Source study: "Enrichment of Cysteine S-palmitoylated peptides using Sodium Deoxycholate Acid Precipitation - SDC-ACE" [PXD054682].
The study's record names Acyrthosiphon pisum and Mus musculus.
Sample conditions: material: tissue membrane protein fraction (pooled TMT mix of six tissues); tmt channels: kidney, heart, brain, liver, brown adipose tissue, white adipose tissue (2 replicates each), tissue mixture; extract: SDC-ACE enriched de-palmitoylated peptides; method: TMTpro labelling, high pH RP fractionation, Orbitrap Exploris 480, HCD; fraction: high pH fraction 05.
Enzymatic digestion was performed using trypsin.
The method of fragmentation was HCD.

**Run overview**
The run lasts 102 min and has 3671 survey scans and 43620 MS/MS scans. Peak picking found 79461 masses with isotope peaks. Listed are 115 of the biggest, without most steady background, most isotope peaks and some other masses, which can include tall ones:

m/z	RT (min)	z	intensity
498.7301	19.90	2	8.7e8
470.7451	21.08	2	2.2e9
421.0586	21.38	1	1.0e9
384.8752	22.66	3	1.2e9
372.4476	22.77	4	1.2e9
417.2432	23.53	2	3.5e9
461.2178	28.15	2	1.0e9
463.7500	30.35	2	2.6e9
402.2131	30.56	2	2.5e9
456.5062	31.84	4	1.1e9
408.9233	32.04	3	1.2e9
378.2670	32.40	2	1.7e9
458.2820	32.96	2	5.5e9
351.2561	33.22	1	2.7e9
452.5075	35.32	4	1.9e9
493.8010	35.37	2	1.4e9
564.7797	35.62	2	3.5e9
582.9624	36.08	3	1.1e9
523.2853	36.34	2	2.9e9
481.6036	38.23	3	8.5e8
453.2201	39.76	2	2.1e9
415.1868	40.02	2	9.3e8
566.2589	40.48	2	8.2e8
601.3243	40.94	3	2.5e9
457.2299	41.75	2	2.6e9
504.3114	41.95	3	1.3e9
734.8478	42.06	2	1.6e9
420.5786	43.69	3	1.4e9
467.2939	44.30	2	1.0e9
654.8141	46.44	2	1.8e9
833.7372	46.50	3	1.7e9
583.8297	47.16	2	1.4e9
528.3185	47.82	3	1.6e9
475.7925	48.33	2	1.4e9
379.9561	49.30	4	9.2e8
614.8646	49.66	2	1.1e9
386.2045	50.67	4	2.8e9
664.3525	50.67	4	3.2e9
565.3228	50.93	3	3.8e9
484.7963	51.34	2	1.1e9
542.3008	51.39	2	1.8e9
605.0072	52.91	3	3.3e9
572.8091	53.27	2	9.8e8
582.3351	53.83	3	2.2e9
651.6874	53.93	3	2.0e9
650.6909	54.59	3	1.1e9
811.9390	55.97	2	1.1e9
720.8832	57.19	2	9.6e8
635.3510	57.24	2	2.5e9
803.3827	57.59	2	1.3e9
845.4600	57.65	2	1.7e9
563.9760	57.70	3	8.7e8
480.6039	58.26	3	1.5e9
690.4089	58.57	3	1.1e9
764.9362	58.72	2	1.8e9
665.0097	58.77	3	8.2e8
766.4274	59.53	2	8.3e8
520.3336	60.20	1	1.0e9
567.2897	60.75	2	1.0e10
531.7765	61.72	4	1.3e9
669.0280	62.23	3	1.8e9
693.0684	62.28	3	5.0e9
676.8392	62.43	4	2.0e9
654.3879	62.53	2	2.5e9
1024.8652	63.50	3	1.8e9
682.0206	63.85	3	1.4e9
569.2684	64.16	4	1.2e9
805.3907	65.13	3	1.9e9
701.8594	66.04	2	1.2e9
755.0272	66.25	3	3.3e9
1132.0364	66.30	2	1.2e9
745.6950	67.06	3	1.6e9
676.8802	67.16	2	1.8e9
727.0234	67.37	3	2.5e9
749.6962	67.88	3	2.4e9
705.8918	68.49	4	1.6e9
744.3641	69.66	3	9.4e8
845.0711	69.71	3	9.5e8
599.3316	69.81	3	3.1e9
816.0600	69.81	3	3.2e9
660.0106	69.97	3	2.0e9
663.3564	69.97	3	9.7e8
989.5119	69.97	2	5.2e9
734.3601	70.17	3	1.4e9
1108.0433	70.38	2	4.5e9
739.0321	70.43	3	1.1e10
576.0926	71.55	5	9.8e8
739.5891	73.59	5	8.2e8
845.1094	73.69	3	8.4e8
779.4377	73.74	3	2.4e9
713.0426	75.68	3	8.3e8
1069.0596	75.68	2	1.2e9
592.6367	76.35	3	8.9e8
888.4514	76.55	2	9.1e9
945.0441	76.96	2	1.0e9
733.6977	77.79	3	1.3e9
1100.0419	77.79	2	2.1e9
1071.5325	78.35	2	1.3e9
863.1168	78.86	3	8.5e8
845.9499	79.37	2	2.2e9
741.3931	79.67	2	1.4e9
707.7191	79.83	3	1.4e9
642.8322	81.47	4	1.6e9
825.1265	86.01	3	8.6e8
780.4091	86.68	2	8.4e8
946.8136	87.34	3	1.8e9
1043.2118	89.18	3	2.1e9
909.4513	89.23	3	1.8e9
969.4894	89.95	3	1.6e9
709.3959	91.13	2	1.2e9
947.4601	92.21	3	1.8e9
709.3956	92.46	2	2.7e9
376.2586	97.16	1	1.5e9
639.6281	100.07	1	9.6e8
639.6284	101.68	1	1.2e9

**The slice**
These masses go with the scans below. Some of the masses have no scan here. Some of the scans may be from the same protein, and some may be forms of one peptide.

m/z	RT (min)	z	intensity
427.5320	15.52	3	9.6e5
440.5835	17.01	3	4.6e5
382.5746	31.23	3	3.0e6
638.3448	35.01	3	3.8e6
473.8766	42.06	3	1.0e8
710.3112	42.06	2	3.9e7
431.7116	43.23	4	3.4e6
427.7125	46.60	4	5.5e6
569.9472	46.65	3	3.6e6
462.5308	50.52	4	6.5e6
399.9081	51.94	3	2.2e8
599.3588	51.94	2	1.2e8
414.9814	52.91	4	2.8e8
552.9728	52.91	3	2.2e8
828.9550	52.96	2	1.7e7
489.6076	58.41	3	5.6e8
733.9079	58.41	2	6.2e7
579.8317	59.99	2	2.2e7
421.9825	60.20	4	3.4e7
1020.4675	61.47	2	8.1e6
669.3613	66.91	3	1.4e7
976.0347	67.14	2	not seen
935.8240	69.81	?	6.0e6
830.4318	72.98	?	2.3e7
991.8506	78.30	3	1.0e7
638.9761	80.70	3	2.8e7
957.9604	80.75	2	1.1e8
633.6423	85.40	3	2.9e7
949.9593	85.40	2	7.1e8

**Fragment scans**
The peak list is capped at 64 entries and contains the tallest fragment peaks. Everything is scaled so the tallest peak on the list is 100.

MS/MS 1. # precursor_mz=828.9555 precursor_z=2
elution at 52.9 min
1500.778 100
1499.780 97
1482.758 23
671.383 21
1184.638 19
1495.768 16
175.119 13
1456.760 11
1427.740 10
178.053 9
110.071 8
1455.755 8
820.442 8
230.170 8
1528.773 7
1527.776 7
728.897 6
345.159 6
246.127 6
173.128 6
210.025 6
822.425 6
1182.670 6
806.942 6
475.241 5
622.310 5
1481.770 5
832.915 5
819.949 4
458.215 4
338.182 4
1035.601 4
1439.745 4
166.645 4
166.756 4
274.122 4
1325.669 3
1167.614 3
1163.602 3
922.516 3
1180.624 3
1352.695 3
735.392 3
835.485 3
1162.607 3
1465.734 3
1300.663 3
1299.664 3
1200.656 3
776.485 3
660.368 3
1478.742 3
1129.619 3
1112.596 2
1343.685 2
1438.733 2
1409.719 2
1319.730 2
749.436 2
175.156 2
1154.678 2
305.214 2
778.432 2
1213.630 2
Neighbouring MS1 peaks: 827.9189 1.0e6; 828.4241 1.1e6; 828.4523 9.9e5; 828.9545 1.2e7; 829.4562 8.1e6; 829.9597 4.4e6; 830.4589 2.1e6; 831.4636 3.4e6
Candidates:
#1 TVDSK(tmtpro)SLFHYR (very high, 99%)
Fragment assignments:
| m/z | ion |
|---|---|
| 175.119 | y1 |
| 338.182 | y2 |
| 475.241 | y3 |
| 622.310 | y4 |
| 735.392 | y5 |
| 822.425 | y6 |
| 671.383 | y8²⁺ |
| 728.897 | y9²⁺ |
| 778.432 | y10²⁺ |
| 835.485 | b5 |
| 922.516 | b6 |
| 1035.601 | b7 |
| 1182.670 | b8 |
| 1319.730 | b9 |
| 660.368 | b9²⁺ |
| 458.215 | y3-NH3 |
| 173.128 | a2 |
| 1154.678 | a8 |
| 819.949 | p-H2O²⁺ |
| 820.442 | p-NH3²⁺ |
| 110.071 | imm H |
| 305.214 | intact tag |

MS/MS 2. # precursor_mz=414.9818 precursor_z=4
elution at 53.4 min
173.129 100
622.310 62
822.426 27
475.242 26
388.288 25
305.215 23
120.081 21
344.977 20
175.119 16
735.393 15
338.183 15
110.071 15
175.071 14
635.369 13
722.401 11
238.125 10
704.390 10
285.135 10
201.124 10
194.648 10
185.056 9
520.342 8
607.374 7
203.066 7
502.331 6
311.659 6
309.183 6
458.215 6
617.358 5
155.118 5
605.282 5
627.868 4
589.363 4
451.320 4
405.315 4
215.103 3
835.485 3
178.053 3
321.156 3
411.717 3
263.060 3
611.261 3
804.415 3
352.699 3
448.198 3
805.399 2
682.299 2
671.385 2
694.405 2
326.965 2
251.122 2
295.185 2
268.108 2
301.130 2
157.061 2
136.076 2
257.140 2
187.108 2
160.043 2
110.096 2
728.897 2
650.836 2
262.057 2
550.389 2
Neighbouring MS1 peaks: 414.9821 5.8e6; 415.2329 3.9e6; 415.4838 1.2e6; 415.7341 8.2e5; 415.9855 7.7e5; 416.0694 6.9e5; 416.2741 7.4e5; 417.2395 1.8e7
Same neutral mass as scan 1, at another charge. The peaks in common include scan 1's y1, y2, y3, y4, y5, y6, y8²⁺ and y9²⁺.
Candidates:
#1 TVDSK(tmtpro)SLFHYR (very high, 99%)
Fragment assignments:
| m/z | ion |
|---|---|
| 175.119 | y1 |
| 338.183 | y2 |
| 475.242 | y3 |
| 238.125 | y3²⁺ |
| 622.310 | y4 |
| 311.659 | y4²⁺ |
| 735.393 | y5 |
| 822.426 | y6 |
| 411.717 | y6²⁺ |
| 627.868 | y7²⁺ |
| 671.385 | y8²⁺ |
| 728.897 | y9²⁺ |
| 201.124 | b2 |
| 835.485 | b5 |
| 321.156 | y2-NH3 |
| 458.215 | y3-NH3 |
| 605.282 | y4-NH3 |
| 804.415 | y6-H2O |
| 805.399 | y6-NH3 |
| 173.129 | a2 |
| 175.071 | int. DS-CO |
| 185.056 | int. DS-H2O |
| 187.108 | int. VD-CO |
| 203.066 | int. DS |
| 215.103 | int. VD |
| 257.140 | int. FH-CO |
| 285.135 | int. FH |
| 301.130 | int. HY |
| 448.198 | int. FHY |
| 502.331 | int. SK(tmtpro)-H2O |
| 520.342 | int. SK(tmtpro) |
| 589.363 | int. SK(tmtpro)S-H2O |
| 607.374 | int. SK(tmtpro)S |
| 617.358 | int. DSK(tmtpro)-H2O |
| 635.369 | int. DSK(tmtpro) |
| 722.401 | int. DSK(tmtpro)S |
| 110.071 | imm H |
| 120.081 | imm F |
| 136.076 | imm Y |
| 305.215 | intact tag |

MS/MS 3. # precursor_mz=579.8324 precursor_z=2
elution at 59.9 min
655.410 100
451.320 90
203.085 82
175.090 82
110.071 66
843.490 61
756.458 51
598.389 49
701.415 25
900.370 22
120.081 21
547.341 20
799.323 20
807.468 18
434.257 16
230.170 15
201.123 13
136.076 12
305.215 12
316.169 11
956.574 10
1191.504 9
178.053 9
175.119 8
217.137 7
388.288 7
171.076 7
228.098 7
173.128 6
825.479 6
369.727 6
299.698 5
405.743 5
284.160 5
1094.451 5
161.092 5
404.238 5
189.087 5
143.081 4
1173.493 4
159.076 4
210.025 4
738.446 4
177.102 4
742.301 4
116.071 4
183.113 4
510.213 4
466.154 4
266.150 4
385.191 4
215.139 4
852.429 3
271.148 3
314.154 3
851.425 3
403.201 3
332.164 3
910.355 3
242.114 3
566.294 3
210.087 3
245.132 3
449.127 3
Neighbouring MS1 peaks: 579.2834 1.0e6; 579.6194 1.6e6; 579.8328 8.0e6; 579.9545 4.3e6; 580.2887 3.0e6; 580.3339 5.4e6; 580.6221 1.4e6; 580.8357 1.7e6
Candidates:
#1 AMLSTGFK(tmtpro) (very high, 99%)
Fragment assignments:
| m/z | ion |
|---|---|
| 451.320 | y1 |
| 598.389 | y2 |
| 655.410 | y3 |
| 756.458 | y4 |
| 843.490 | y5 |
| 956.574 | y6 |
| 203.085 | b2 |
| 316.169 | b3 |
| 403.201 | b4 |
| 738.446 | y4-H2O |
| 369.727 | y4-H2O²⁺ |
| 825.479 | y5-H2O |
| 385.191 | b4-H2O |
| 175.090 | a2 |
| 159.076 | int. TG |
| 161.092 | int. ST-CO |
| 171.076 | int. ST-H2O |
| 173.128 | int. LS-CO |
| 183.113 | int. LS-H2O |
| 189.087 | int. ST |
| 201.123 | int. LS |
| 217.137 | int. ML-CO |
| 245.132 | int. ML |
| 314.154 | int. MLS-H2O |
| 332.164 | int. MLS |
| 120.081 | imm F |
| 305.215 | intact tag |

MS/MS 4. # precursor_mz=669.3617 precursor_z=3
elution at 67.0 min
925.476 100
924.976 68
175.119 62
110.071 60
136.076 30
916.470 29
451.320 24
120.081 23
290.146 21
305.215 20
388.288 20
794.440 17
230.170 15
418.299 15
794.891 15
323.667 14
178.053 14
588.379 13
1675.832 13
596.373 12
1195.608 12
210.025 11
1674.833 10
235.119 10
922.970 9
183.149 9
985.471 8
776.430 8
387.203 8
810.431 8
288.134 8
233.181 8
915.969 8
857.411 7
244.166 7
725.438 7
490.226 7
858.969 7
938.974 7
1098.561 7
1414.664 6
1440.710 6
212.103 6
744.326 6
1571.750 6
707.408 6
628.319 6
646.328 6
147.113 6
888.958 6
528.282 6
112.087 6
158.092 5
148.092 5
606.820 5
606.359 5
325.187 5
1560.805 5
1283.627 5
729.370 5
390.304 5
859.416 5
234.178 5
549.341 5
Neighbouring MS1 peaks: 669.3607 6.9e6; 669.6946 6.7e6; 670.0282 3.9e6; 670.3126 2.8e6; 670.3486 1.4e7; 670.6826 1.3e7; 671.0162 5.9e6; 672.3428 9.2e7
Candidates:
#1 (tmtpro)-IMGTSPLQIDRAEDR (very high, 99%)
Fragment assignments:
| m/z | ion |
|---|---|
| 175.119 | y1 |
| 290.146 | y2 |
| 490.226 | y4 |
| 646.328 | y5 |
| 323.667 | y5²⁺ |
| 606.820 | y10²⁺ |
| 729.370 | y13²⁺ |
| 794.891 | y14²⁺ |
| 418.299 | b1 |
| 549.341 | b2 |
| 606.359 | b3 |
| 707.408 | b4 |
| 794.440 | b5 |
| 858.969 | b13²⁺ |
| 158.092 | y1-NH3 |
| 628.319 | y5-H2O |
| 744.326 | y6-NH3 |
| 857.411 | y7-NH3 |
| 985.471 | y8-NH3 |
| 1098.561 | y9-NH3 |
| 1195.608 | y10-NH3 |
| 1440.710 | y13-NH3 |
| 1571.750 | y14-NH3 |
| 776.430 | b5-H2O |
| 390.304 | a1 |
| 112.087 | imm R-NH3 |
| 305.215 | intact tag |

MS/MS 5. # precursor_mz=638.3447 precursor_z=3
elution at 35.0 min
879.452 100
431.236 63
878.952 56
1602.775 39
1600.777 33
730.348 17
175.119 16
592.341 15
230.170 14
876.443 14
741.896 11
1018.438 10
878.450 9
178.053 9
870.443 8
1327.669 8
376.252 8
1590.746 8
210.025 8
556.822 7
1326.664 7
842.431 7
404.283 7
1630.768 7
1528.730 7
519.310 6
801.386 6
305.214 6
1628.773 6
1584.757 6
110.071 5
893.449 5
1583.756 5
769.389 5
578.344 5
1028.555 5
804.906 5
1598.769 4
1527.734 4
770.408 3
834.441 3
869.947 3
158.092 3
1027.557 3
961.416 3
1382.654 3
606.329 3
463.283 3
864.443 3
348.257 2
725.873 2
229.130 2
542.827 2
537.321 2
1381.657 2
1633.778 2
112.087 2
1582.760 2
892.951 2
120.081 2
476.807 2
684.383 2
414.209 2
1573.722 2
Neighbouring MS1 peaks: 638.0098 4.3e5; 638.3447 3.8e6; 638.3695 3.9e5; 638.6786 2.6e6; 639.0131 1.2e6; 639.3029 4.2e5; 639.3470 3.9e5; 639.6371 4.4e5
Candidates:
#1 (tmtpro)-ASK(tmtpro)GC(cam)APSDGQAR (very high, 99%)
Fragment assignments:
| m/z | ion |
|---|---|
| 175.119 | y1 |
| 431.236 | y4 |
| 730.348 | y7 |
| 801.386 | y8 |
| 961.416 | y9 |
| 1018.438 | y10 |
| 725.873 | y11²⁺ |
| 769.389 | y12²⁺ |
| 376.252 | b1 |
| 463.283 | b2 |
| 476.807 | b4²⁺ |
| 556.822 | b5²⁺ |
| 592.341 | b6²⁺ |
| 684.383 | b8²⁺ |
| 741.896 | b9²⁺ |
| 770.408 | b10²⁺ |
| 834.441 | b11²⁺ |
| 158.092 | y1-NH3 |
| 229.130 | y2-NH3 |
| 414.209 | y4-NH3 |
| 348.257 | a1 |
| 112.087 | imm R-NH3 |
| 305.214 | intact tag |

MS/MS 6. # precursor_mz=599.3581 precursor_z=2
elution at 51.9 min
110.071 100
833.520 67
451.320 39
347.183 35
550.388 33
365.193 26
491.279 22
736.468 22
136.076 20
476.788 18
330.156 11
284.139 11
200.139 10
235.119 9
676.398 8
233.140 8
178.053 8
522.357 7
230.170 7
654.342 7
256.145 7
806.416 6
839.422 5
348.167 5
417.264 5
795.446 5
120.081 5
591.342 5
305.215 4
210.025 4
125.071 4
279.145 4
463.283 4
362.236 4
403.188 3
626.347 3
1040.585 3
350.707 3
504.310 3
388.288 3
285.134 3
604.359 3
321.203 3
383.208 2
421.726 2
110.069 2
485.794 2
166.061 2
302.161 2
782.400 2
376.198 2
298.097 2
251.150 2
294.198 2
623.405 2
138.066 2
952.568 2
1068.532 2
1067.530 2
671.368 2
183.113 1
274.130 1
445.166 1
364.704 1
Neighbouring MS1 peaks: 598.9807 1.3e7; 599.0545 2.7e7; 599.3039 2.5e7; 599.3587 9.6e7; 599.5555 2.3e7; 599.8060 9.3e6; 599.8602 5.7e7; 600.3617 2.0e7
Candidates:
#1 NIHPWVK(tmtpro) (very high, 98%)
Fragment assignments:
| m/z | ion |
|---|---|
| 451.320 | y1 |
| 550.388 | y2 |
| 736.468 | y3 |
| 833.520 | y4 |
| 417.264 | y4²⁺ |
| 485.794 | y5²⁺ |
| 365.193 | b3 |
| 347.183 | b3-H2O |
| 348.167 | b3-NH3 |
| 200.139 | a2 |
| 235.119 | int. HP |
| 251.150 | int. IH |
| 256.145 | int. PW-CO |
| 284.139 | int. PW |
| 383.208 | int. PWV |
| 110.071 | imm H |
| 305.215 | intact tag |

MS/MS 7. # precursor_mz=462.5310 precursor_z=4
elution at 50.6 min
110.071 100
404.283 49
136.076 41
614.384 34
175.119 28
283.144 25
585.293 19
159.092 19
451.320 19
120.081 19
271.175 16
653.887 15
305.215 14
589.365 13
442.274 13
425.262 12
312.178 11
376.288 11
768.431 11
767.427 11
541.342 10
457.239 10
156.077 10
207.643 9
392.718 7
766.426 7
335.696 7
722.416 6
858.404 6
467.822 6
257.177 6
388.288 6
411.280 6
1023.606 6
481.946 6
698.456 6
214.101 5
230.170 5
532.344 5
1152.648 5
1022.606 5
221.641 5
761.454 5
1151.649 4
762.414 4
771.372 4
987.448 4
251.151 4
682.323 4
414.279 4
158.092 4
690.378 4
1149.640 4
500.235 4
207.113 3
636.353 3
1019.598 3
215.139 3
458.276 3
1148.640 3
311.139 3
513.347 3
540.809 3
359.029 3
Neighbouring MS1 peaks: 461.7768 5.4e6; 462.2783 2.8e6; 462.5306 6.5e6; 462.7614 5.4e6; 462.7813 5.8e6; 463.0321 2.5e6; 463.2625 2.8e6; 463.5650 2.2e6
Candidates:
#1 (tmtpro)-VHENEITK(tmtpro)LR (very high, 99%)
Fragment assignments:
| m/z | ion |
|---|---|
| 175.119 | y1 |
| 411.280 | y4²⁺ |
| 467.822 | y5²⁺ |
| 532.344 | y6²⁺ |
| 589.365 | y7²⁺ |
| 653.887 | y8²⁺ |
| 722.416 | y9²⁺ |
| 481.946 | y9³⁺ |
| 404.283 | b1 |
| 541.342 | b2 |
| 271.175 | b2²⁺ |
| 335.696 | b3²⁺ |
| 392.718 | b4²⁺ |
| 457.239 | b5²⁺ |
| 158.092 | y1-NH3 |
| 376.288 | a1 |
| 513.347 | a2 |
| 458.276 | p-NH3⁴⁺ |
| 215.139 | int. IT |
| 110.071 | imm H |
| 305.215 | intact tag |

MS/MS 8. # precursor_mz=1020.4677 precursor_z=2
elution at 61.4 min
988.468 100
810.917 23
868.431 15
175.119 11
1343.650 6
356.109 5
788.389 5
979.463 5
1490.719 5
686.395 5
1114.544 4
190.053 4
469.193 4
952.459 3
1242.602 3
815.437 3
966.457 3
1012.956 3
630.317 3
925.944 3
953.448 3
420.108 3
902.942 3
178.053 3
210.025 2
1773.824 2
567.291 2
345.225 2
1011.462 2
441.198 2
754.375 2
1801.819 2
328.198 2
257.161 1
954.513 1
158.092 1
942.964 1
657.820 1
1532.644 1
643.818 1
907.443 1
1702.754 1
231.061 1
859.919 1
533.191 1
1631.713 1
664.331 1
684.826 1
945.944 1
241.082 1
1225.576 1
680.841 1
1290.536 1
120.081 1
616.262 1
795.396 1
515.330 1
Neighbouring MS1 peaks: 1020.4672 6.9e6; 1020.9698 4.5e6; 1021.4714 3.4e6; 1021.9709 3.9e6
Candidates:
#1 (ac)-M(ox)DDIFTQC(cam)REGNAVAVR (very high, 99%)
Fragment assignments:
| m/z | ion |
|---|---|
| 175.119 | y1 |
| 345.225 | y3 |
| 515.330 | y5 |
| 686.395 | y7 |
| 815.437 | y8 |
| 630.317 | y11²⁺ |
| 680.841 | y12²⁺ |
| 754.375 | y13²⁺ |
| 810.917 | y14²⁺ |
| 868.431 | y15²⁺ |
| 925.944 | y16²⁺ |
| 190.053 | b1 |
| 420.108 | b3 |
| 533.191 | b4 |
| 158.092 | y1-NH3 |
| 257.161 | y2-NH3 |
| 328.198 | y3-NH3 |
| 954.513 | y9-NH3 |
| 1114.544 | y10-NH3 |
| 1242.602 | y11-NH3 |
| 1343.650 | y12-NH3 |
| 1490.719 | y13-NH3 |
| 859.919 | y15-NH3²⁺ |
| 241.082 | b2-CH4SO |
| 356.109 | b3-CH4SO |
| 469.193 | b4-CH4SO |
| 616.262 | b5-CH4SO |
| 1290.536 | b10-CH4SO |
| 1532.644 | b13-CH4SO |
| 1631.713 | b14-CH4SO |
| 1702.754 | b15-CH4SO |
| 1801.819 | b16-CH4SO |
| 988.468 | p-CH4SO²⁺ |
| 1011.462 | p-H2O²⁺ |
| 120.081 | imm F |

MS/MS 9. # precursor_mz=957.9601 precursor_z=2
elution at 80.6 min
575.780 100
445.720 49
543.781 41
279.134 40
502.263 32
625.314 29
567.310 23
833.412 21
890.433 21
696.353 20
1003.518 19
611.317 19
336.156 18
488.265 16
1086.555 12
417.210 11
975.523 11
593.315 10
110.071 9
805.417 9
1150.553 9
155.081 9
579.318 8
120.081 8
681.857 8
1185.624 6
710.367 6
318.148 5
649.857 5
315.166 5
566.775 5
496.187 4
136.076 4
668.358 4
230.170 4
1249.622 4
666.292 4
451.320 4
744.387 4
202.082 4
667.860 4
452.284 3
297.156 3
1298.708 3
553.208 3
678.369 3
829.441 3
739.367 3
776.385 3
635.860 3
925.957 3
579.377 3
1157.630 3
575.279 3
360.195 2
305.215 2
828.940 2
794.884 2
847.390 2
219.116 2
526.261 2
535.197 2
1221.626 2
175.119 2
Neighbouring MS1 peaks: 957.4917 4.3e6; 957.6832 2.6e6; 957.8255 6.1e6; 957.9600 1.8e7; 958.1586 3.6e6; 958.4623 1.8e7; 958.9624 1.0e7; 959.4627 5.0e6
Candidates:
#1 (tmtpro)-FDEHGIM(ox)VLGC(cam)GPY (very high, 99%)
Fragment assignments:
| m/z | ion |
|---|---|
| 279.134 | y2 |
| 336.156 | y3 |
| 496.187 | y4 |
| 553.208 | y5 |
| 666.292 | y6 |
| 452.284 | b1 |
| 567.310 | b2 |
| 696.353 | b3 |
| 833.412 | b4 |
| 890.433 | b5 |
| 1003.518 | b6 |
| 1150.553 | b7 |
| 575.780 | b7²⁺ |
| 1249.622 | b8 |
| 625.314 | b8²⁺ |
| 681.857 | b9²⁺ |
| 710.367 | b10²⁺ |
| 1086.555 | b7-CH4SO |
| 566.775 | b7-H2O²⁺ |
| 1185.624 | b8-CH4SO |
| 1298.708 | b9-CH4SO |
| 668.358 | a3 |
| 805.417 | a4 |
| 975.523 | a6 |
| 1221.626 | a8 |
| 925.957 | p-CH4SO²⁺ |
| 155.081 | int. GP |
| 318.148 | int. GIM(ox) |
| 360.195 | int. IM(ox)V |
| 110.071 | imm H |
| 120.081 | imm F |
| 136.076 | imm Y |
| 305.215 | intact tag |

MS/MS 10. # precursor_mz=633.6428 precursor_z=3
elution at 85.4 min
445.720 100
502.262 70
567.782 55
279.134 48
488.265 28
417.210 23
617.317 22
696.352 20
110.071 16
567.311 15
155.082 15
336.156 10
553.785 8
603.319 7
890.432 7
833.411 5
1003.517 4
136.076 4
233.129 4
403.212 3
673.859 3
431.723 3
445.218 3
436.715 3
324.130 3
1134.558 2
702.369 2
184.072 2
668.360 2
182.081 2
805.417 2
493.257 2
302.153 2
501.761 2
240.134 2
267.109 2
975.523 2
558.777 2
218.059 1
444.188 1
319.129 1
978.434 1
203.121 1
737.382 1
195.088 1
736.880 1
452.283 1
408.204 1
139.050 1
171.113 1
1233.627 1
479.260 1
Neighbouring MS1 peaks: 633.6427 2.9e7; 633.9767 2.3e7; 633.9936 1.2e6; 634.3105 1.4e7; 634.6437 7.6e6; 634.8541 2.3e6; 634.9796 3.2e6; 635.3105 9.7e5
Against scan 9, this peptide measures about 16.00 Da lighter. Shared peaks include that scan's b1, b2, b3, b4, b5, b6, y2 and y3. Shifted by that mass, divided by the ion's charge: that scan's b7 to 1134.558, b7²⁺ to 567.782, b8 to 1233.627, b8²⁺ to 617.317, b9²⁺ to 673.859.
Candidates:
#1 (tmtpro)-FDEHGIMVLGC(cam)GPY (very high, 99%)
Fragment assignments:
| m/z | ion |
|---|---|
| 182.081 | y1 |
| 279.134 | y2 |
| 336.156 | y3 |
| 452.283 | b1 |
| 567.311 | b2 |
| 696.352 | b3 |
| 833.411 | b4 |
| 417.210 | b4²⁺ |
| 890.432 | b5 |
| 445.720 | b5²⁺ |
| 1003.517 | b6 |
| 502.262 | b6²⁺ |
| 1134.558 | b7 |
| 567.782 | b7²⁺ |
| 1233.627 | b8 |
| 617.317 | b8²⁺ |
| 673.859 | b9²⁺ |
| 702.369 | b10²⁺ |
| 408.204 | b4-H2O²⁺ |
| 436.715 | b5-H2O²⁺ |
| 493.257 | b6-H2O²⁺ |
| 558.777 | b7-H2O²⁺ |
| 668.360 | a3 |
| 805.417 | a4 |
| 975.523 | a6 |
| 155.082 | int. GP |
| 171.113 | int. GI |
| 195.088 | int. HG |
| 218.059 | int. GC(cam) |
| 267.109 | int. EH |
| 302.153 | int. GIM |
| 324.130 | int. EHG |
| 110.071 | imm H |
| 136.076 | imm Y |

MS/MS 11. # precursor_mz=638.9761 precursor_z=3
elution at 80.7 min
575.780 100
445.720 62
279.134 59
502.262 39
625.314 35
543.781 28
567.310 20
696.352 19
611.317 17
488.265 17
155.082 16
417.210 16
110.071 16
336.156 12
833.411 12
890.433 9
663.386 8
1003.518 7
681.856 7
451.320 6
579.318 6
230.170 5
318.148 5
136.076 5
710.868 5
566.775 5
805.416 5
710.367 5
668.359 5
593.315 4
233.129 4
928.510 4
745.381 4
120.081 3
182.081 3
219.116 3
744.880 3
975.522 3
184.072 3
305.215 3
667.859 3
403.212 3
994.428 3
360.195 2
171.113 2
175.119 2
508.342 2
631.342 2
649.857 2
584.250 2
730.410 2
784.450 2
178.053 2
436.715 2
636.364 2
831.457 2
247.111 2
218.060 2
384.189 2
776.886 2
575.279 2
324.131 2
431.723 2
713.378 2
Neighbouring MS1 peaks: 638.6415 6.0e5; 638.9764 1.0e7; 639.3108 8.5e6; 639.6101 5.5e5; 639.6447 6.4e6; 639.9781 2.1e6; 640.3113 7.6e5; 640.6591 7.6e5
The same neutral mass as scan 9, at another charge and at about the same time. The peaks in common include scan 9's b5, b6, b7²⁺, b8²⁺, b9²⁺, b10²⁺, y2 and y3.
Candidates:
#1 (tmtpro)-FDEHGIM(ox)VLGC(cam)GPY (very high, 99%)
Fragment assignments:
| m/z | ion |
|---|---|
| 182.081 | y1 |
| 279.134 | y2 |
| 336.156 | y3 |
| 567.310 | b2 |
| 696.352 | b3 |
| 833.411 | b4 |
| 417.210 | b4²⁺ |
| 890.433 | b5 |
| 445.720 | b5²⁺ |
| 1003.518 | b6 |
| 502.262 | b6²⁺ |
| 575.780 | b7²⁺ |
| 625.314 | b8²⁺ |
| 681.856 | b9²⁺ |
| 710.367 | b10²⁺ |
| 436.715 | b5-H2O²⁺ |
| 566.775 | b7-H2O²⁺ |
| 668.359 | a3 |
| 805.416 | a4 |
| 975.522 | a6 |
| 155.082 | int. GP |
| 171.113 | int. GI |
| 218.060 | int. GC(cam) |
| 219.116 | int. M(ox)V-CO |
| 247.111 | int. M(ox)V |
| 318.148 | int. GIM(ox) |
| 324.131 | int. EHG |
| 360.195 | int. IM(ox)V |
| 110.071 | imm H |
| 120.081 | imm F |
| 136.076 | imm Y |
| 305.215 | intact tag |
| 710.868 | b10²⁺ isotope |

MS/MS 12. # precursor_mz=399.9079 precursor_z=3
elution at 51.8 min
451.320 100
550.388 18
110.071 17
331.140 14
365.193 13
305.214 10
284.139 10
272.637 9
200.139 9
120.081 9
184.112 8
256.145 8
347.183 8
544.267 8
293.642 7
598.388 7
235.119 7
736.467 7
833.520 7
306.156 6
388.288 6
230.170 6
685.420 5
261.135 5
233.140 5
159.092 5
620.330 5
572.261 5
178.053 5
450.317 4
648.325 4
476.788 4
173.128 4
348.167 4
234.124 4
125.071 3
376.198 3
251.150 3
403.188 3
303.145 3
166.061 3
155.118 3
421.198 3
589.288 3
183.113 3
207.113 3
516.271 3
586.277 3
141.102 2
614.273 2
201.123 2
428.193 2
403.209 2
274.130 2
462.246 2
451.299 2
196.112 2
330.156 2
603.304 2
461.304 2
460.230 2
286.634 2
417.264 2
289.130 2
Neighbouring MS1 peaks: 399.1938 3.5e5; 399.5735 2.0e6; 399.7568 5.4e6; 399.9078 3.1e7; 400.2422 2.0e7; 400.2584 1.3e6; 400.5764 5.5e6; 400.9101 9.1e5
The same neutral mass as scan 6, at another charge and at about the same time. Shared peaks include scan 6's b3, y1, y2, y3, y4 and y4²⁺.
Candidates:
#1 NIHPWVK(tmtpro) (high, 90%)
Fragment assignments:
| m/z | ion |
|---|---|
| 451.320 | y1 |
| 550.388 | y2 |
| 736.467 | y3 |
| 833.520 | y4 |
| 417.264 | y4²⁺ |
| 365.193 | b3 |
| 462.246 | b4 |
| 648.325 | b5 |
| 347.183 | b3-H2O |
| 348.167 | b3-NH3 |
| 200.139 | a2 |
| 620.330 | a5 |
| 235.119 | int. HP |
| 251.150 | int. IH |
| 256.145 | int. PW-CO |
| 284.139 | int. PW |
| 421.198 | int. HPW |
| 110.071 | imm H |
| 159.092 | imm W |
| 305.214 | intact tag |

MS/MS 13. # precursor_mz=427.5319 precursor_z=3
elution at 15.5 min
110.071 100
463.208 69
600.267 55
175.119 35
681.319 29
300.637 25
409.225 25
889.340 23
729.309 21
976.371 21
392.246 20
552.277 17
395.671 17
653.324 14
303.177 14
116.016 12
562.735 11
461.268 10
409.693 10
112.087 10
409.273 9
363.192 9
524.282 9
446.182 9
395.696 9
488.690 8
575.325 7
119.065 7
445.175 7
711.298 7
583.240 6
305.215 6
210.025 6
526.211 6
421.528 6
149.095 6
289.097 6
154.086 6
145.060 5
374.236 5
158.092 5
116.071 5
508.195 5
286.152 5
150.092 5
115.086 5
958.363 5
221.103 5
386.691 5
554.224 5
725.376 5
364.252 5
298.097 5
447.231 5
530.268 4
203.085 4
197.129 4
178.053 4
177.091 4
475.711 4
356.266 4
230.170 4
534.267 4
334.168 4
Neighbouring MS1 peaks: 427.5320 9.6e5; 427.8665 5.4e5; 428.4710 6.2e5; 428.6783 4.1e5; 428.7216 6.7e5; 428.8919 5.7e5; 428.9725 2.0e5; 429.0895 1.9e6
Candidates:
#1 (tmtpro)-SC(cam)EHC(cam)QR (very high, 99%)
Fragment assignments:
| m/z | ion |
|---|---|
| 175.119 | y1 |
| 303.177 | y2 |
| 463.208 | y3 |
| 600.267 | y4 |
| 300.637 | y4²⁺ |
| 729.309 | y5 |
| 889.340 | y6 |
| 445.175 | y6²⁺ |
| 392.246 | b1 |
| 552.277 | b2 |
| 681.319 | b3 |
| 409.693 | b4²⁺ |
| 158.092 | y1-NH3 |
| 286.152 | y2-NH3 |
| 446.182 | y3-NH3 |
| 583.240 | y4-NH3 |
| 711.298 | y5-H2O |
| 534.267 | b2-H2O |
| 364.252 | a1 |
| 524.282 | a2 |
| 653.324 | a3 |
| 421.528 | p-H2O³⁺ |
| 289.097 | int. C(cam)Q |
| 298.097 | int. HC(cam) |
| 110.071 | imm H |
| 112.087 | imm R-NH3 |
| 305.215 | intact tag |

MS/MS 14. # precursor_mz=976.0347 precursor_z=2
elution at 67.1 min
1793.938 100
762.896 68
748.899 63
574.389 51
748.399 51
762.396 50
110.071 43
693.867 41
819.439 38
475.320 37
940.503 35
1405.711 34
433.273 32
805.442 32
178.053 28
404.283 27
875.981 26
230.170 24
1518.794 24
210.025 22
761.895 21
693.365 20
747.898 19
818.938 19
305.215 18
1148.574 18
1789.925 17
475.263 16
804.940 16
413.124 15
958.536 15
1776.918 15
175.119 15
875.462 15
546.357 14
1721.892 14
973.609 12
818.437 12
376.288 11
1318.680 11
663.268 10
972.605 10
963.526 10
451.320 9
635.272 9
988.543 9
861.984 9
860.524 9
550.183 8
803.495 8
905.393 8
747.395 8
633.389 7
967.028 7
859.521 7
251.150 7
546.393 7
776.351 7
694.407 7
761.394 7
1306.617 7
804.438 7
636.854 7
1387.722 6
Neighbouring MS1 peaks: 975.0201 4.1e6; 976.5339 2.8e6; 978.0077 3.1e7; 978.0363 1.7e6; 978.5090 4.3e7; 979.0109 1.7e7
Candidates:
#1 (tmtpro)-QISK(ac)C(cam)LGLTEAQTR (high, 90%)
Fragment assignments:
| m/z | ion |
|---|---|
| 175.119 | y1 |
| 475.263 | y4 |
| 818.437 | y7 |
| 875.462 | y8 |
| 988.543 | y9 |
| 1148.574 | y10 |
| 1318.680 | y11 |
| 1405.711 | y12 |
| 1518.794 | y13 |
| 433.273 | b1 |
| 546.357 | b2 |
| 633.389 | b3 |
| 803.495 | b4 |
| 963.526 | b5 |
| 967.028 | p-H2O²⁺ |
| 305.215 | intact tag |

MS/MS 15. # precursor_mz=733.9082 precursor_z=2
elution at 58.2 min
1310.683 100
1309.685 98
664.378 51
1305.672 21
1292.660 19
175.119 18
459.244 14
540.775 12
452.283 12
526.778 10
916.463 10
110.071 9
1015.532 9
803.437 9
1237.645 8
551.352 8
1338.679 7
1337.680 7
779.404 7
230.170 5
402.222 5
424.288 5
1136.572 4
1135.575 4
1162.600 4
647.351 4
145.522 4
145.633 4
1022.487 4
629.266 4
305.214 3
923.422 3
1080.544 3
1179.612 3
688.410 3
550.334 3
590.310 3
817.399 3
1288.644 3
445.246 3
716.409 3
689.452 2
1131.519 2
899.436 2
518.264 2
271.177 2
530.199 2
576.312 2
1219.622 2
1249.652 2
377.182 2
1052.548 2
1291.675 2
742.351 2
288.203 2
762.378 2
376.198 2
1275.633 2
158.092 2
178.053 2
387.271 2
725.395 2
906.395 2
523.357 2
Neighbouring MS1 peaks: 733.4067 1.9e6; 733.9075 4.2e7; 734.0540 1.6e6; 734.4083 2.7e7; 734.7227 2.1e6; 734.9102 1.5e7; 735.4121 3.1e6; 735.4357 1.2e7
Candidates:
#1 (tmtpro)-FVHDNYVIR (very high, 99%)
Fragment assignments:
| m/z | ion |
|---|---|
| 175.119 | y1 |
| 288.203 | y2 |
| 387.271 | y3 |
| 550.334 | y4 |
| 664.378 | y5 |
| 779.404 | y6 |
| 916.463 | y7 |
| 1015.532 | y8 |
| 452.283 | b1 |
| 551.352 | b2 |
| 688.410 | b3 |
| 803.437 | b4 |
| 402.222 | b4²⁺ |
| 459.244 | b5²⁺ |
| 1080.544 | b6 |
| 540.775 | b6²⁺ |
| 1179.612 | b7 |
| 590.310 | b7²⁺ |
| 158.092 | y1-NH3 |
| 271.177 | y2-NH3 |
| 647.351 | y5-NH3 |
| 762.378 | y6-NH3 |
| 899.436 | y7-NH3 |
| 424.288 | a1 |
| 523.357 | a2 |
| 1052.548 | a6 |
| 725.395 | p-NH3²⁺ |
| 377.182 | int. NYV |
| 530.199 | int. HDNY |
| 110.071 | imm H |
| 305.214 | intact tag |

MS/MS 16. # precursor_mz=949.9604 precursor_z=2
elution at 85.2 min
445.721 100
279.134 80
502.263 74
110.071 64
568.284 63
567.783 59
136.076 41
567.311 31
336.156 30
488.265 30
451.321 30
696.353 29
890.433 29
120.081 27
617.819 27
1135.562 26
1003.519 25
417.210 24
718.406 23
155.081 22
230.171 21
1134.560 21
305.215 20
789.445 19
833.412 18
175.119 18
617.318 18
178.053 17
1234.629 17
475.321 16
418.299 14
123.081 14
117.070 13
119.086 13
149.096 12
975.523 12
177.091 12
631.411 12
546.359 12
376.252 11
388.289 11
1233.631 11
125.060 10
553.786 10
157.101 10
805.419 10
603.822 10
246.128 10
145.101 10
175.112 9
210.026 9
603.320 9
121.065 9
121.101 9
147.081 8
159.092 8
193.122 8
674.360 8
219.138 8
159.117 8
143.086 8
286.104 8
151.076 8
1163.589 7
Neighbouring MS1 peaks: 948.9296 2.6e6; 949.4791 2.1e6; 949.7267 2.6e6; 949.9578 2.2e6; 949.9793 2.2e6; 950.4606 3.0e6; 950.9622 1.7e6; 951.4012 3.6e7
Same neutral mass as scan 10, in a different charge state and at about the same time. Shared peaks include that scan's b5, b6, b7, b7²⁺, b8, b8²⁺, y2 and y3.
Candidates:
#1 (tmtpro)-FDEHGIMVLGC(cam)GPY (very high, 99%)
Fragment assignments:
| m/z | ion |
|---|---|
| 279.134 | y2 |
| 336.156 | y3 |
| 567.311 | b2 |
| 696.353 | b3 |
| 833.412 | b4 |
| 890.433 | b5 |
| 1003.519 | b6 |
| 1134.560 | b7 |
| 567.783 | b7²⁺ |
| 1233.631 | b8 |
| 617.318 | b8²⁺ |
| 805.419 | a4 |
| 975.523 | a6 |
| 110.071 | imm H |
| 120.081 | imm F |
| 136.076 | imm Y |
| 305.215 | intact tag |
| 568.284 | b7²⁺ isotope |
| 617.819 | b8²⁺ isotope |
| 1135.562 | b7 isotope |
| 1234.629 | b8 isotope |

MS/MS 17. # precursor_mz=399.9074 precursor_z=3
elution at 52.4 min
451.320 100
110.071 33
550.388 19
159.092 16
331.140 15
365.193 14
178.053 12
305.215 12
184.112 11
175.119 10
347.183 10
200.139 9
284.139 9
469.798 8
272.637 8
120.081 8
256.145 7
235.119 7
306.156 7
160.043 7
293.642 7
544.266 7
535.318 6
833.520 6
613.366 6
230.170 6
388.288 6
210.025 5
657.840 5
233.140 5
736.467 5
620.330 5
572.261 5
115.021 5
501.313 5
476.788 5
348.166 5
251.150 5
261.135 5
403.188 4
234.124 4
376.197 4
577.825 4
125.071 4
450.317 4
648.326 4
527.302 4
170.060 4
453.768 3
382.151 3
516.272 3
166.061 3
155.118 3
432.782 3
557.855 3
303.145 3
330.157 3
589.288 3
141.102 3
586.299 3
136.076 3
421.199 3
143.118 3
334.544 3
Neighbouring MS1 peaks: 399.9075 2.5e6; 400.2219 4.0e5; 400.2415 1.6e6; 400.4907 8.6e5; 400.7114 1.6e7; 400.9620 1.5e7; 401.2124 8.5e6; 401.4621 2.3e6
The same neutral mass as scan 6, at another charge and at about the same time. The peaks in common include scan 6's b3, y1, y2, y3 and y4.
Candidates:
#1 NIHPWVK(tmtpro) (high, 95%)
Fragment assignments:
| m/z | ion |
|---|---|
| 451.320 | y1 |
| 550.388 | y2 |
| 736.467 | y3 |
| 833.520 | y4 |
| 365.193 | b3 |
| 648.326 | b5 |
| 347.183 | b3-H2O |
| 348.166 | b3-NH3 |
| 200.139 | a2 |
| 620.330 | a5 |
| 235.119 | int. HP |
| 251.150 | int. IH |
| 256.145 | int. PW-CO |
| 284.139 | int. PW |
| 421.199 | int. HPW |
| 110.071 | imm H |
| 159.092 | imm W |
| 305.215 | intact tag |

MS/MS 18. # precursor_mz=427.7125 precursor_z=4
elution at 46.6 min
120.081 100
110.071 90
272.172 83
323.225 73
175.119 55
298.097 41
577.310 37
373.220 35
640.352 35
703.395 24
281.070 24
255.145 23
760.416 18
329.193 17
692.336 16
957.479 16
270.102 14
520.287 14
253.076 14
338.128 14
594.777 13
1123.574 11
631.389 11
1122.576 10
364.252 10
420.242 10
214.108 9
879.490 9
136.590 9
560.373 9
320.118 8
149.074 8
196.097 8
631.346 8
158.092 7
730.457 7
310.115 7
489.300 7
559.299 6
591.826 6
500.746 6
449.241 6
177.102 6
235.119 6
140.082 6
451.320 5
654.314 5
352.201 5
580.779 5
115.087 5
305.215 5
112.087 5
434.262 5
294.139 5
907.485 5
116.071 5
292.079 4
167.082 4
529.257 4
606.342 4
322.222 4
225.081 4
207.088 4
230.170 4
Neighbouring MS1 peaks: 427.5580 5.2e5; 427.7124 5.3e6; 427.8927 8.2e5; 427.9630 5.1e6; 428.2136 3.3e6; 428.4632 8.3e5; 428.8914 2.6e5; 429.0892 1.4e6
Candidates:
#1 (tmtpro)-MC(cam)HPSVDGFTPR (very high, 99%)
Fragment assignments:
| m/z | ion |
|---|---|
| 175.119 | y1 |
| 272.172 | y2 |
| 136.590 | y2²⁺ |
| 373.220 | y3 |
| 520.287 | y4 |
| 577.310 | y5 |
| 692.336 | y6 |
| 594.777 | b8²⁺ |
| 158.092 | y1-NH3 |
| 255.145 | y2-NH3 |
| 559.299 | y5-H2O |
| 957.479 | y9-H2O |
| 235.119 | int. HP |
| 270.102 | int. C(cam)H-CO |
| 298.097 | int. C(cam)H |
| 110.071 | imm H |
| 112.087 | imm R-NH3 |
| 120.081 | imm F |
| 305.215 | intact tag |

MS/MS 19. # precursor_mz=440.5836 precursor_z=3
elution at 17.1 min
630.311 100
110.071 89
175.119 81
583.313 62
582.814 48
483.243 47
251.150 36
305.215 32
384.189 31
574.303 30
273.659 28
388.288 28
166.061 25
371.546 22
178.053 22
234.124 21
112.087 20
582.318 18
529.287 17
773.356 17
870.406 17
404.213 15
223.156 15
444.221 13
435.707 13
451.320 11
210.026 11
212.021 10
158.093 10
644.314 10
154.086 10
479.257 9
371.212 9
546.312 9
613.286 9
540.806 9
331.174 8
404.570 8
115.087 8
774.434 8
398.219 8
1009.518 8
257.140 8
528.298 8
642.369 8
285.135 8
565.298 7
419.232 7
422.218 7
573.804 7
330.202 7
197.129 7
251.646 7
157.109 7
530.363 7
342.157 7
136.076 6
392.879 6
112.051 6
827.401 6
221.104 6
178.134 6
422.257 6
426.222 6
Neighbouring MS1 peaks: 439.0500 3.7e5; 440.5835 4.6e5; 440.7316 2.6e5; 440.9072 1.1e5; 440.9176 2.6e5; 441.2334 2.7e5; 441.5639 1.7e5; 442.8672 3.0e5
Candidates:
#1 K(tmtpro)PEDTNRR (high, 85%)
Fragment assignments:
| m/z | ion |
|---|---|
| 175.119 | y1 |
| 546.312 | y4 |
| 273.659 | y4²⁺ |
| 331.174 | y5²⁺ |
| 444.221 | y7²⁺ |
| 530.363 | b2 |
| 774.434 | b4 |
| 157.109 | y1-H2O |
| 158.093 | y1-NH3 |
| 528.298 | y4-H2O |
| 529.287 | y4-NH3 |
| 644.314 | y5-NH3 |
| 773.356 | y6-NH3 |
| 870.406 | y7-NH3 |
| 435.707 | y7-NH3²⁺ |
| 112.087 | imm R-NH3 |
| 305.215 | intact tag |

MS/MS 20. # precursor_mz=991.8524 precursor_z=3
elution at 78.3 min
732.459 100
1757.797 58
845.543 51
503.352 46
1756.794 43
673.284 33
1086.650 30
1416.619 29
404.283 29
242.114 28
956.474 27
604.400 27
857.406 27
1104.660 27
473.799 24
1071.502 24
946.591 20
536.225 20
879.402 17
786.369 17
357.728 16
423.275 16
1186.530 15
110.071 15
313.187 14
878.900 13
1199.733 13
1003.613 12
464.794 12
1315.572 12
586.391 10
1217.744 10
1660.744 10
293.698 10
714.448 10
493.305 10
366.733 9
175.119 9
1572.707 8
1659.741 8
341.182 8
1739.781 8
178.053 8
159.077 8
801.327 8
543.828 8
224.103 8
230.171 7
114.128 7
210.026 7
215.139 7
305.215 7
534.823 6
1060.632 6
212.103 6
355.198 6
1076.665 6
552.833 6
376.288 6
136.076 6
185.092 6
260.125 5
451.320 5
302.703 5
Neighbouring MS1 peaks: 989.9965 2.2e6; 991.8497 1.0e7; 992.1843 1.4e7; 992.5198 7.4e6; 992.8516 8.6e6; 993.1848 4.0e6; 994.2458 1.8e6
Candidates:
#1 (tmtpro)-VVTQLTGTLPSGVTEDDVALHC(cam)NSR (very high, 99%)
Fragment assignments:
| m/z | ion |
|---|---|
| 175.119 | y1 |
| 536.225 | y4 |
| 673.284 | y5 |
| 786.369 | y6 |
| 857.406 | y7 |
| 956.474 | y8 |
| 1071.502 | y9 |
| 1186.530 | y10 |
| 1315.572 | y11 |
| 1416.619 | y12 |
| 1572.707 | y14 |
| 1659.741 | y15 |
| 1756.794 | y16 |
| 878.900 | y16²⁺ |
| 404.283 | b1 |
| 503.352 | b2 |
| 604.400 | b3 |
| 732.459 | b4 |
| 845.543 | b5 |
| 946.591 | b6 |
| 1003.613 | b7 |
| 1104.660 | b8 |
| 1217.744 | b9 |
| 1739.781 | y16-NH3 |
| 586.391 | b3-H2O |
| 714.448 | b4-H2O |
| 1086.650 | b8-H2O |
| 1199.733 | b9-H2O |
| 376.288 | a1 |
| 1076.665 | a8 |
| 159.077 | int. TG |
| 185.092 | int. PS |
| 215.139 | int. LT |
| 224.103 | int. PSG-H2O |
| 242.114 | int. PSG |
| 260.125 | int. TGT |
| 341.182 | int. PSGV |
| 355.198 | int. LPSG |
| 110.071 | imm H |
| 305.215 | intact tag |
| 879.402 | y16²⁺ isotope |
| 1660.744 | y15 isotope |
| 1757.797 | y16 isotope |

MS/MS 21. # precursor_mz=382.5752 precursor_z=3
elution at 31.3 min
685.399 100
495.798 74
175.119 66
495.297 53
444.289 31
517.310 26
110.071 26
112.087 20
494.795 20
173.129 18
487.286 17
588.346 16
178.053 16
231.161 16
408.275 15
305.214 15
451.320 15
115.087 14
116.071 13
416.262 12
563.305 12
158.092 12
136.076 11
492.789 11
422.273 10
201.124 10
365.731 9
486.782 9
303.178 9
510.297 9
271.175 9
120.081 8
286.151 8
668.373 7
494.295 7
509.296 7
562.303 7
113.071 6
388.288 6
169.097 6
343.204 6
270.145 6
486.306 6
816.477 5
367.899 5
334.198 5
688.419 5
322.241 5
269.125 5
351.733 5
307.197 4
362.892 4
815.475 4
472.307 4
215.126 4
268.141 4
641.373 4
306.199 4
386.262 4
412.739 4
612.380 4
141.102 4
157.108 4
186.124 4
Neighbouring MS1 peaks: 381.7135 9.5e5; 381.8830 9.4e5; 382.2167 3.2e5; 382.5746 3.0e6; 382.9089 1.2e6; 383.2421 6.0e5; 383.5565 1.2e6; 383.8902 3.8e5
Candidates:
#1 (tmtpro)-RPATLQR (very high, 99%)
Fragment assignments:
| m/z | ion |
|---|---|
| 175.119 | y1 |
| 303.178 | y2 |
| 416.262 | y3 |
| 517.310 | y4 |
| 588.346 | y5 |
| 685.399 | y6 |
| 343.204 | y6²⁺ |
| 231.161 | b1²⁺ |
| 365.731 | b4²⁺ |
| 422.273 | b5²⁺ |
| 486.306 | b6²⁺ |
| 157.108 | y1-H2O |
| 158.092 | y1-NH3 |
| 286.151 | y2-NH3 |
| 668.373 | y6-NH3 |
| 334.198 | y6-H2O²⁺ |
| 271.175 | b2-NH3²⁺ |
| 612.380 | b3-NH3 |
| 306.199 | b3-H2O²⁺ |
| 270.145 | int. PAT |
| 112.087 | imm R-NH3 |
| 305.214 | intact tag |

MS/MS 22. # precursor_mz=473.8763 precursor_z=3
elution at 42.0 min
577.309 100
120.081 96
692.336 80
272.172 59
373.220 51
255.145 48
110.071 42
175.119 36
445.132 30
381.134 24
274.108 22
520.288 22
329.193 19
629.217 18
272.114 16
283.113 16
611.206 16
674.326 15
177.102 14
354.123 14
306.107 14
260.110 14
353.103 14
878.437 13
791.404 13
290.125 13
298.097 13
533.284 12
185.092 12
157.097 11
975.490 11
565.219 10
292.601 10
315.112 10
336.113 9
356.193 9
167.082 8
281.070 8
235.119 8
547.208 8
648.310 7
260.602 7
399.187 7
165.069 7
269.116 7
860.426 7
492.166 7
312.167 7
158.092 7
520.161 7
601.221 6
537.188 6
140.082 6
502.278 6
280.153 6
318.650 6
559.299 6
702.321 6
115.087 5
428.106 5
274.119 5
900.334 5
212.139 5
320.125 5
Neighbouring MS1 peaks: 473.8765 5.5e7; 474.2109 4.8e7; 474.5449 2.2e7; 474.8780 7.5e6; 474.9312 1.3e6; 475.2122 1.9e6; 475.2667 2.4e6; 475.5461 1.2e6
Compared with scan 18, this peptide measures about 288.21 Da lighter. The peaks in common include scan 18's y1, y2, y3, y4, y5 and y6.
Candidates:
#1 M(ox)C(cam)HPSVDGFTPR (very high, 98%)
Fragment assignments:
| m/z | ion |
|---|---|
| 175.119 | y1 |
| 272.172 | y2 |
| 373.220 | y3 |
| 520.288 | y4 |
| 577.309 | y5 |
| 692.336 | y6 |
| 791.404 | y7 |
| 878.437 | y8 |
| 975.490 | y9 |
| 445.132 | b3 |
| 629.217 | b5 |
| 315.112 | b5²⁺ |
| 900.334 | b8 |
| 158.092 | y1-NH3 |
| 255.145 | y2-NH3 |
| 356.193 | y3-NH3 |
| 502.278 | y4-H2O |
| 559.299 | y5-H2O |
| 280.153 | y5-H2O²⁺ |
| 674.326 | y6-H2O |
| 860.426 | y8-H2O |
| 381.134 | b3-CH4SO |
| 565.219 | b5-CH4SO |
| 611.206 | b5-H2O |
| 306.107 | b5-H2O²⁺ |
| 601.221 | a5 |
| 157.097 | int. PS-CO |
| 167.082 | int. PS-H2O |
| 185.092 | int. PS |
| 235.119 | int. HP |
| 298.097 | int. C(cam)H |
| 320.125 | int. DGF |
| 399.187 | int. PSVD |
| 110.071 | imm H |
| 120.081 | imm F |

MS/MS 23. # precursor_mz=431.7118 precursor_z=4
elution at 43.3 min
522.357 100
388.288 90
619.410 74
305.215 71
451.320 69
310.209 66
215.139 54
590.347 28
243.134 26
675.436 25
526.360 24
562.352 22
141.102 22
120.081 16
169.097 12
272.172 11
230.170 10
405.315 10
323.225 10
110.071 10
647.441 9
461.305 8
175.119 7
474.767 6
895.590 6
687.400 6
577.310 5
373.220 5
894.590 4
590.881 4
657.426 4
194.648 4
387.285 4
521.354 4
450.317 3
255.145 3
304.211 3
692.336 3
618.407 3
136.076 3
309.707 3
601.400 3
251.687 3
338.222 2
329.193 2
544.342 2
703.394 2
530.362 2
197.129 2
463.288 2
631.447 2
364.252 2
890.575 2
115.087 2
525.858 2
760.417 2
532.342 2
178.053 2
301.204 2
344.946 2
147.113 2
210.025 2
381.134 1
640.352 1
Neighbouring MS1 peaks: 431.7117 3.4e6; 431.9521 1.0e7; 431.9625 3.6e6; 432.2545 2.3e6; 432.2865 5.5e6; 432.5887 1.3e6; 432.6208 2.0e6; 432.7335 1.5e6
Relative to scan 22, this peptide measures about 304.21 Da heavier. The peaks in common include scan 22's y1, y2, y3, y5 and y6.
Candidates:
#1 (tmtpro)-M(ox)C(cam)HPSVDGFTPR (high, 90%)
Fragment assignments:
| m/z | ion |
|---|---|
| 175.119 | y1 |
| 272.172 | y2 |
| 373.220 | y3 |
| 577.310 | y5 |
| 692.336 | y6 |
| 255.145 | y2-NH3 |
| 110.071 | imm H |
| 120.081 | imm F |
| 305.215 | intact tag |

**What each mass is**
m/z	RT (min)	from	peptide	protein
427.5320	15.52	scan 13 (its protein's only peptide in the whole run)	(tmtpro)-SC(cam)EHC(cam)QR	Tmem151b (rests on one peptide)
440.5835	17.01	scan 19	K(tmtpro)PEDTNRR	Ilk
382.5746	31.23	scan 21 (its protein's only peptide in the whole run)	(tmtpro)-RPATLQR	Tbc1d22a (rests on one peptide)
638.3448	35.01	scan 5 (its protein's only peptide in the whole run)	(tmtpro)-ASK(tmtpro)GC(cam)APSDGQAR	Ssbp4 (rests on one peptide)
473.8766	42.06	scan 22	M(ox)C(cam)HPSVDGFTPR	Cps1
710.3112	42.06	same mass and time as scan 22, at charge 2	M(ox)C(cam)HPSVDGFTPR	Cps1
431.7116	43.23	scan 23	(tmtpro)-M(ox)C(cam)HPSVDGFTPR	Cps1
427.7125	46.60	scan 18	(tmtpro)-MC(cam)HPSVDGFTPR	Cps1
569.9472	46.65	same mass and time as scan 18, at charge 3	(tmtpro)-MC(cam)HPSVDGFTPR	Cps1
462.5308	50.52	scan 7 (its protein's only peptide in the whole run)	(tmtpro)-VHENEITK(tmtpro)LR	Dcn (rests on one peptide)
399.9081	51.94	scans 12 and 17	NIHPWVK(tmtpro)	Cps1
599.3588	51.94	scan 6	NIHPWVK(tmtpro)	Cps1
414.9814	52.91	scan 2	TVDSK(tmtpro)SLFHYR	Cps1
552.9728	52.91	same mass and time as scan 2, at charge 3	TVDSK(tmtpro)SLFHYR	Cps1
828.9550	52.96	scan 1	TVDSK(tmtpro)SLFHYR	Cps1
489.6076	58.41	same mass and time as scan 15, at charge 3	(tmtpro)-FVHDNYVIR	Cps1
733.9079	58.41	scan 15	(tmtpro)-FVHDNYVIR	Cps1
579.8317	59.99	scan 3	AMLSTGFK(tmtpro)	Cps1 (or a close relative)
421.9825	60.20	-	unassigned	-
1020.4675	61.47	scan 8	(ac)-M(ox)DDIFTQC(cam)REGNAVAVR	Ilk
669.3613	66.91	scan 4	(tmtpro)-IMGTSPLQIDRAEDR	Cps1
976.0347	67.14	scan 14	(tmtpro)-QISK(ac)C(cam)LGLTEAQTR	Cps1
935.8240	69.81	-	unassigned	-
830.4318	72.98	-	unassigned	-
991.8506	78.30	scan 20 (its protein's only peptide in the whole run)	(tmtpro)-VVTQLTGTLPSGVTEDDVALHC(cam)NSR	Bcas3 (rests on one peptide)
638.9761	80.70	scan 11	(tmtpro)-FDEHGIM(ox)VLGC(cam)GPY	Cps1
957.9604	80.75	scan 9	(tmtpro)-FDEHGIM(ox)VLGC(cam)GPY	Cps1
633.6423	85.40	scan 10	(tmtpro)-FDEHGIMVLGC(cam)GPY	Cps1
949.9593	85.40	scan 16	(tmtpro)-FDEHGIMVLGC(cam)GPY	Cps1

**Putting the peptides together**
- Scans 1, 2, 3, 4, 6, 9, 10, 11, 12, 14, 15, 16, 17, 18, 22 and 23: 8 peptides of Carbamoyl-phosphate synthase [ammonia], mitochondrial (Cps1, Q8C196). These scans cover residues 815-826, 916-929, 936-942, 971-984, 1075-1089, 1349-1356, 1445-1453 and 1482-1492 of its 1500 residues. 1 of the peptides could also come from a close relative.
- Scans 8 and 19: 2 peptides of Scaffold protein ILK (Ilk, O55222). These scans cover residues 1-17 and 364-371 of its 452 residues.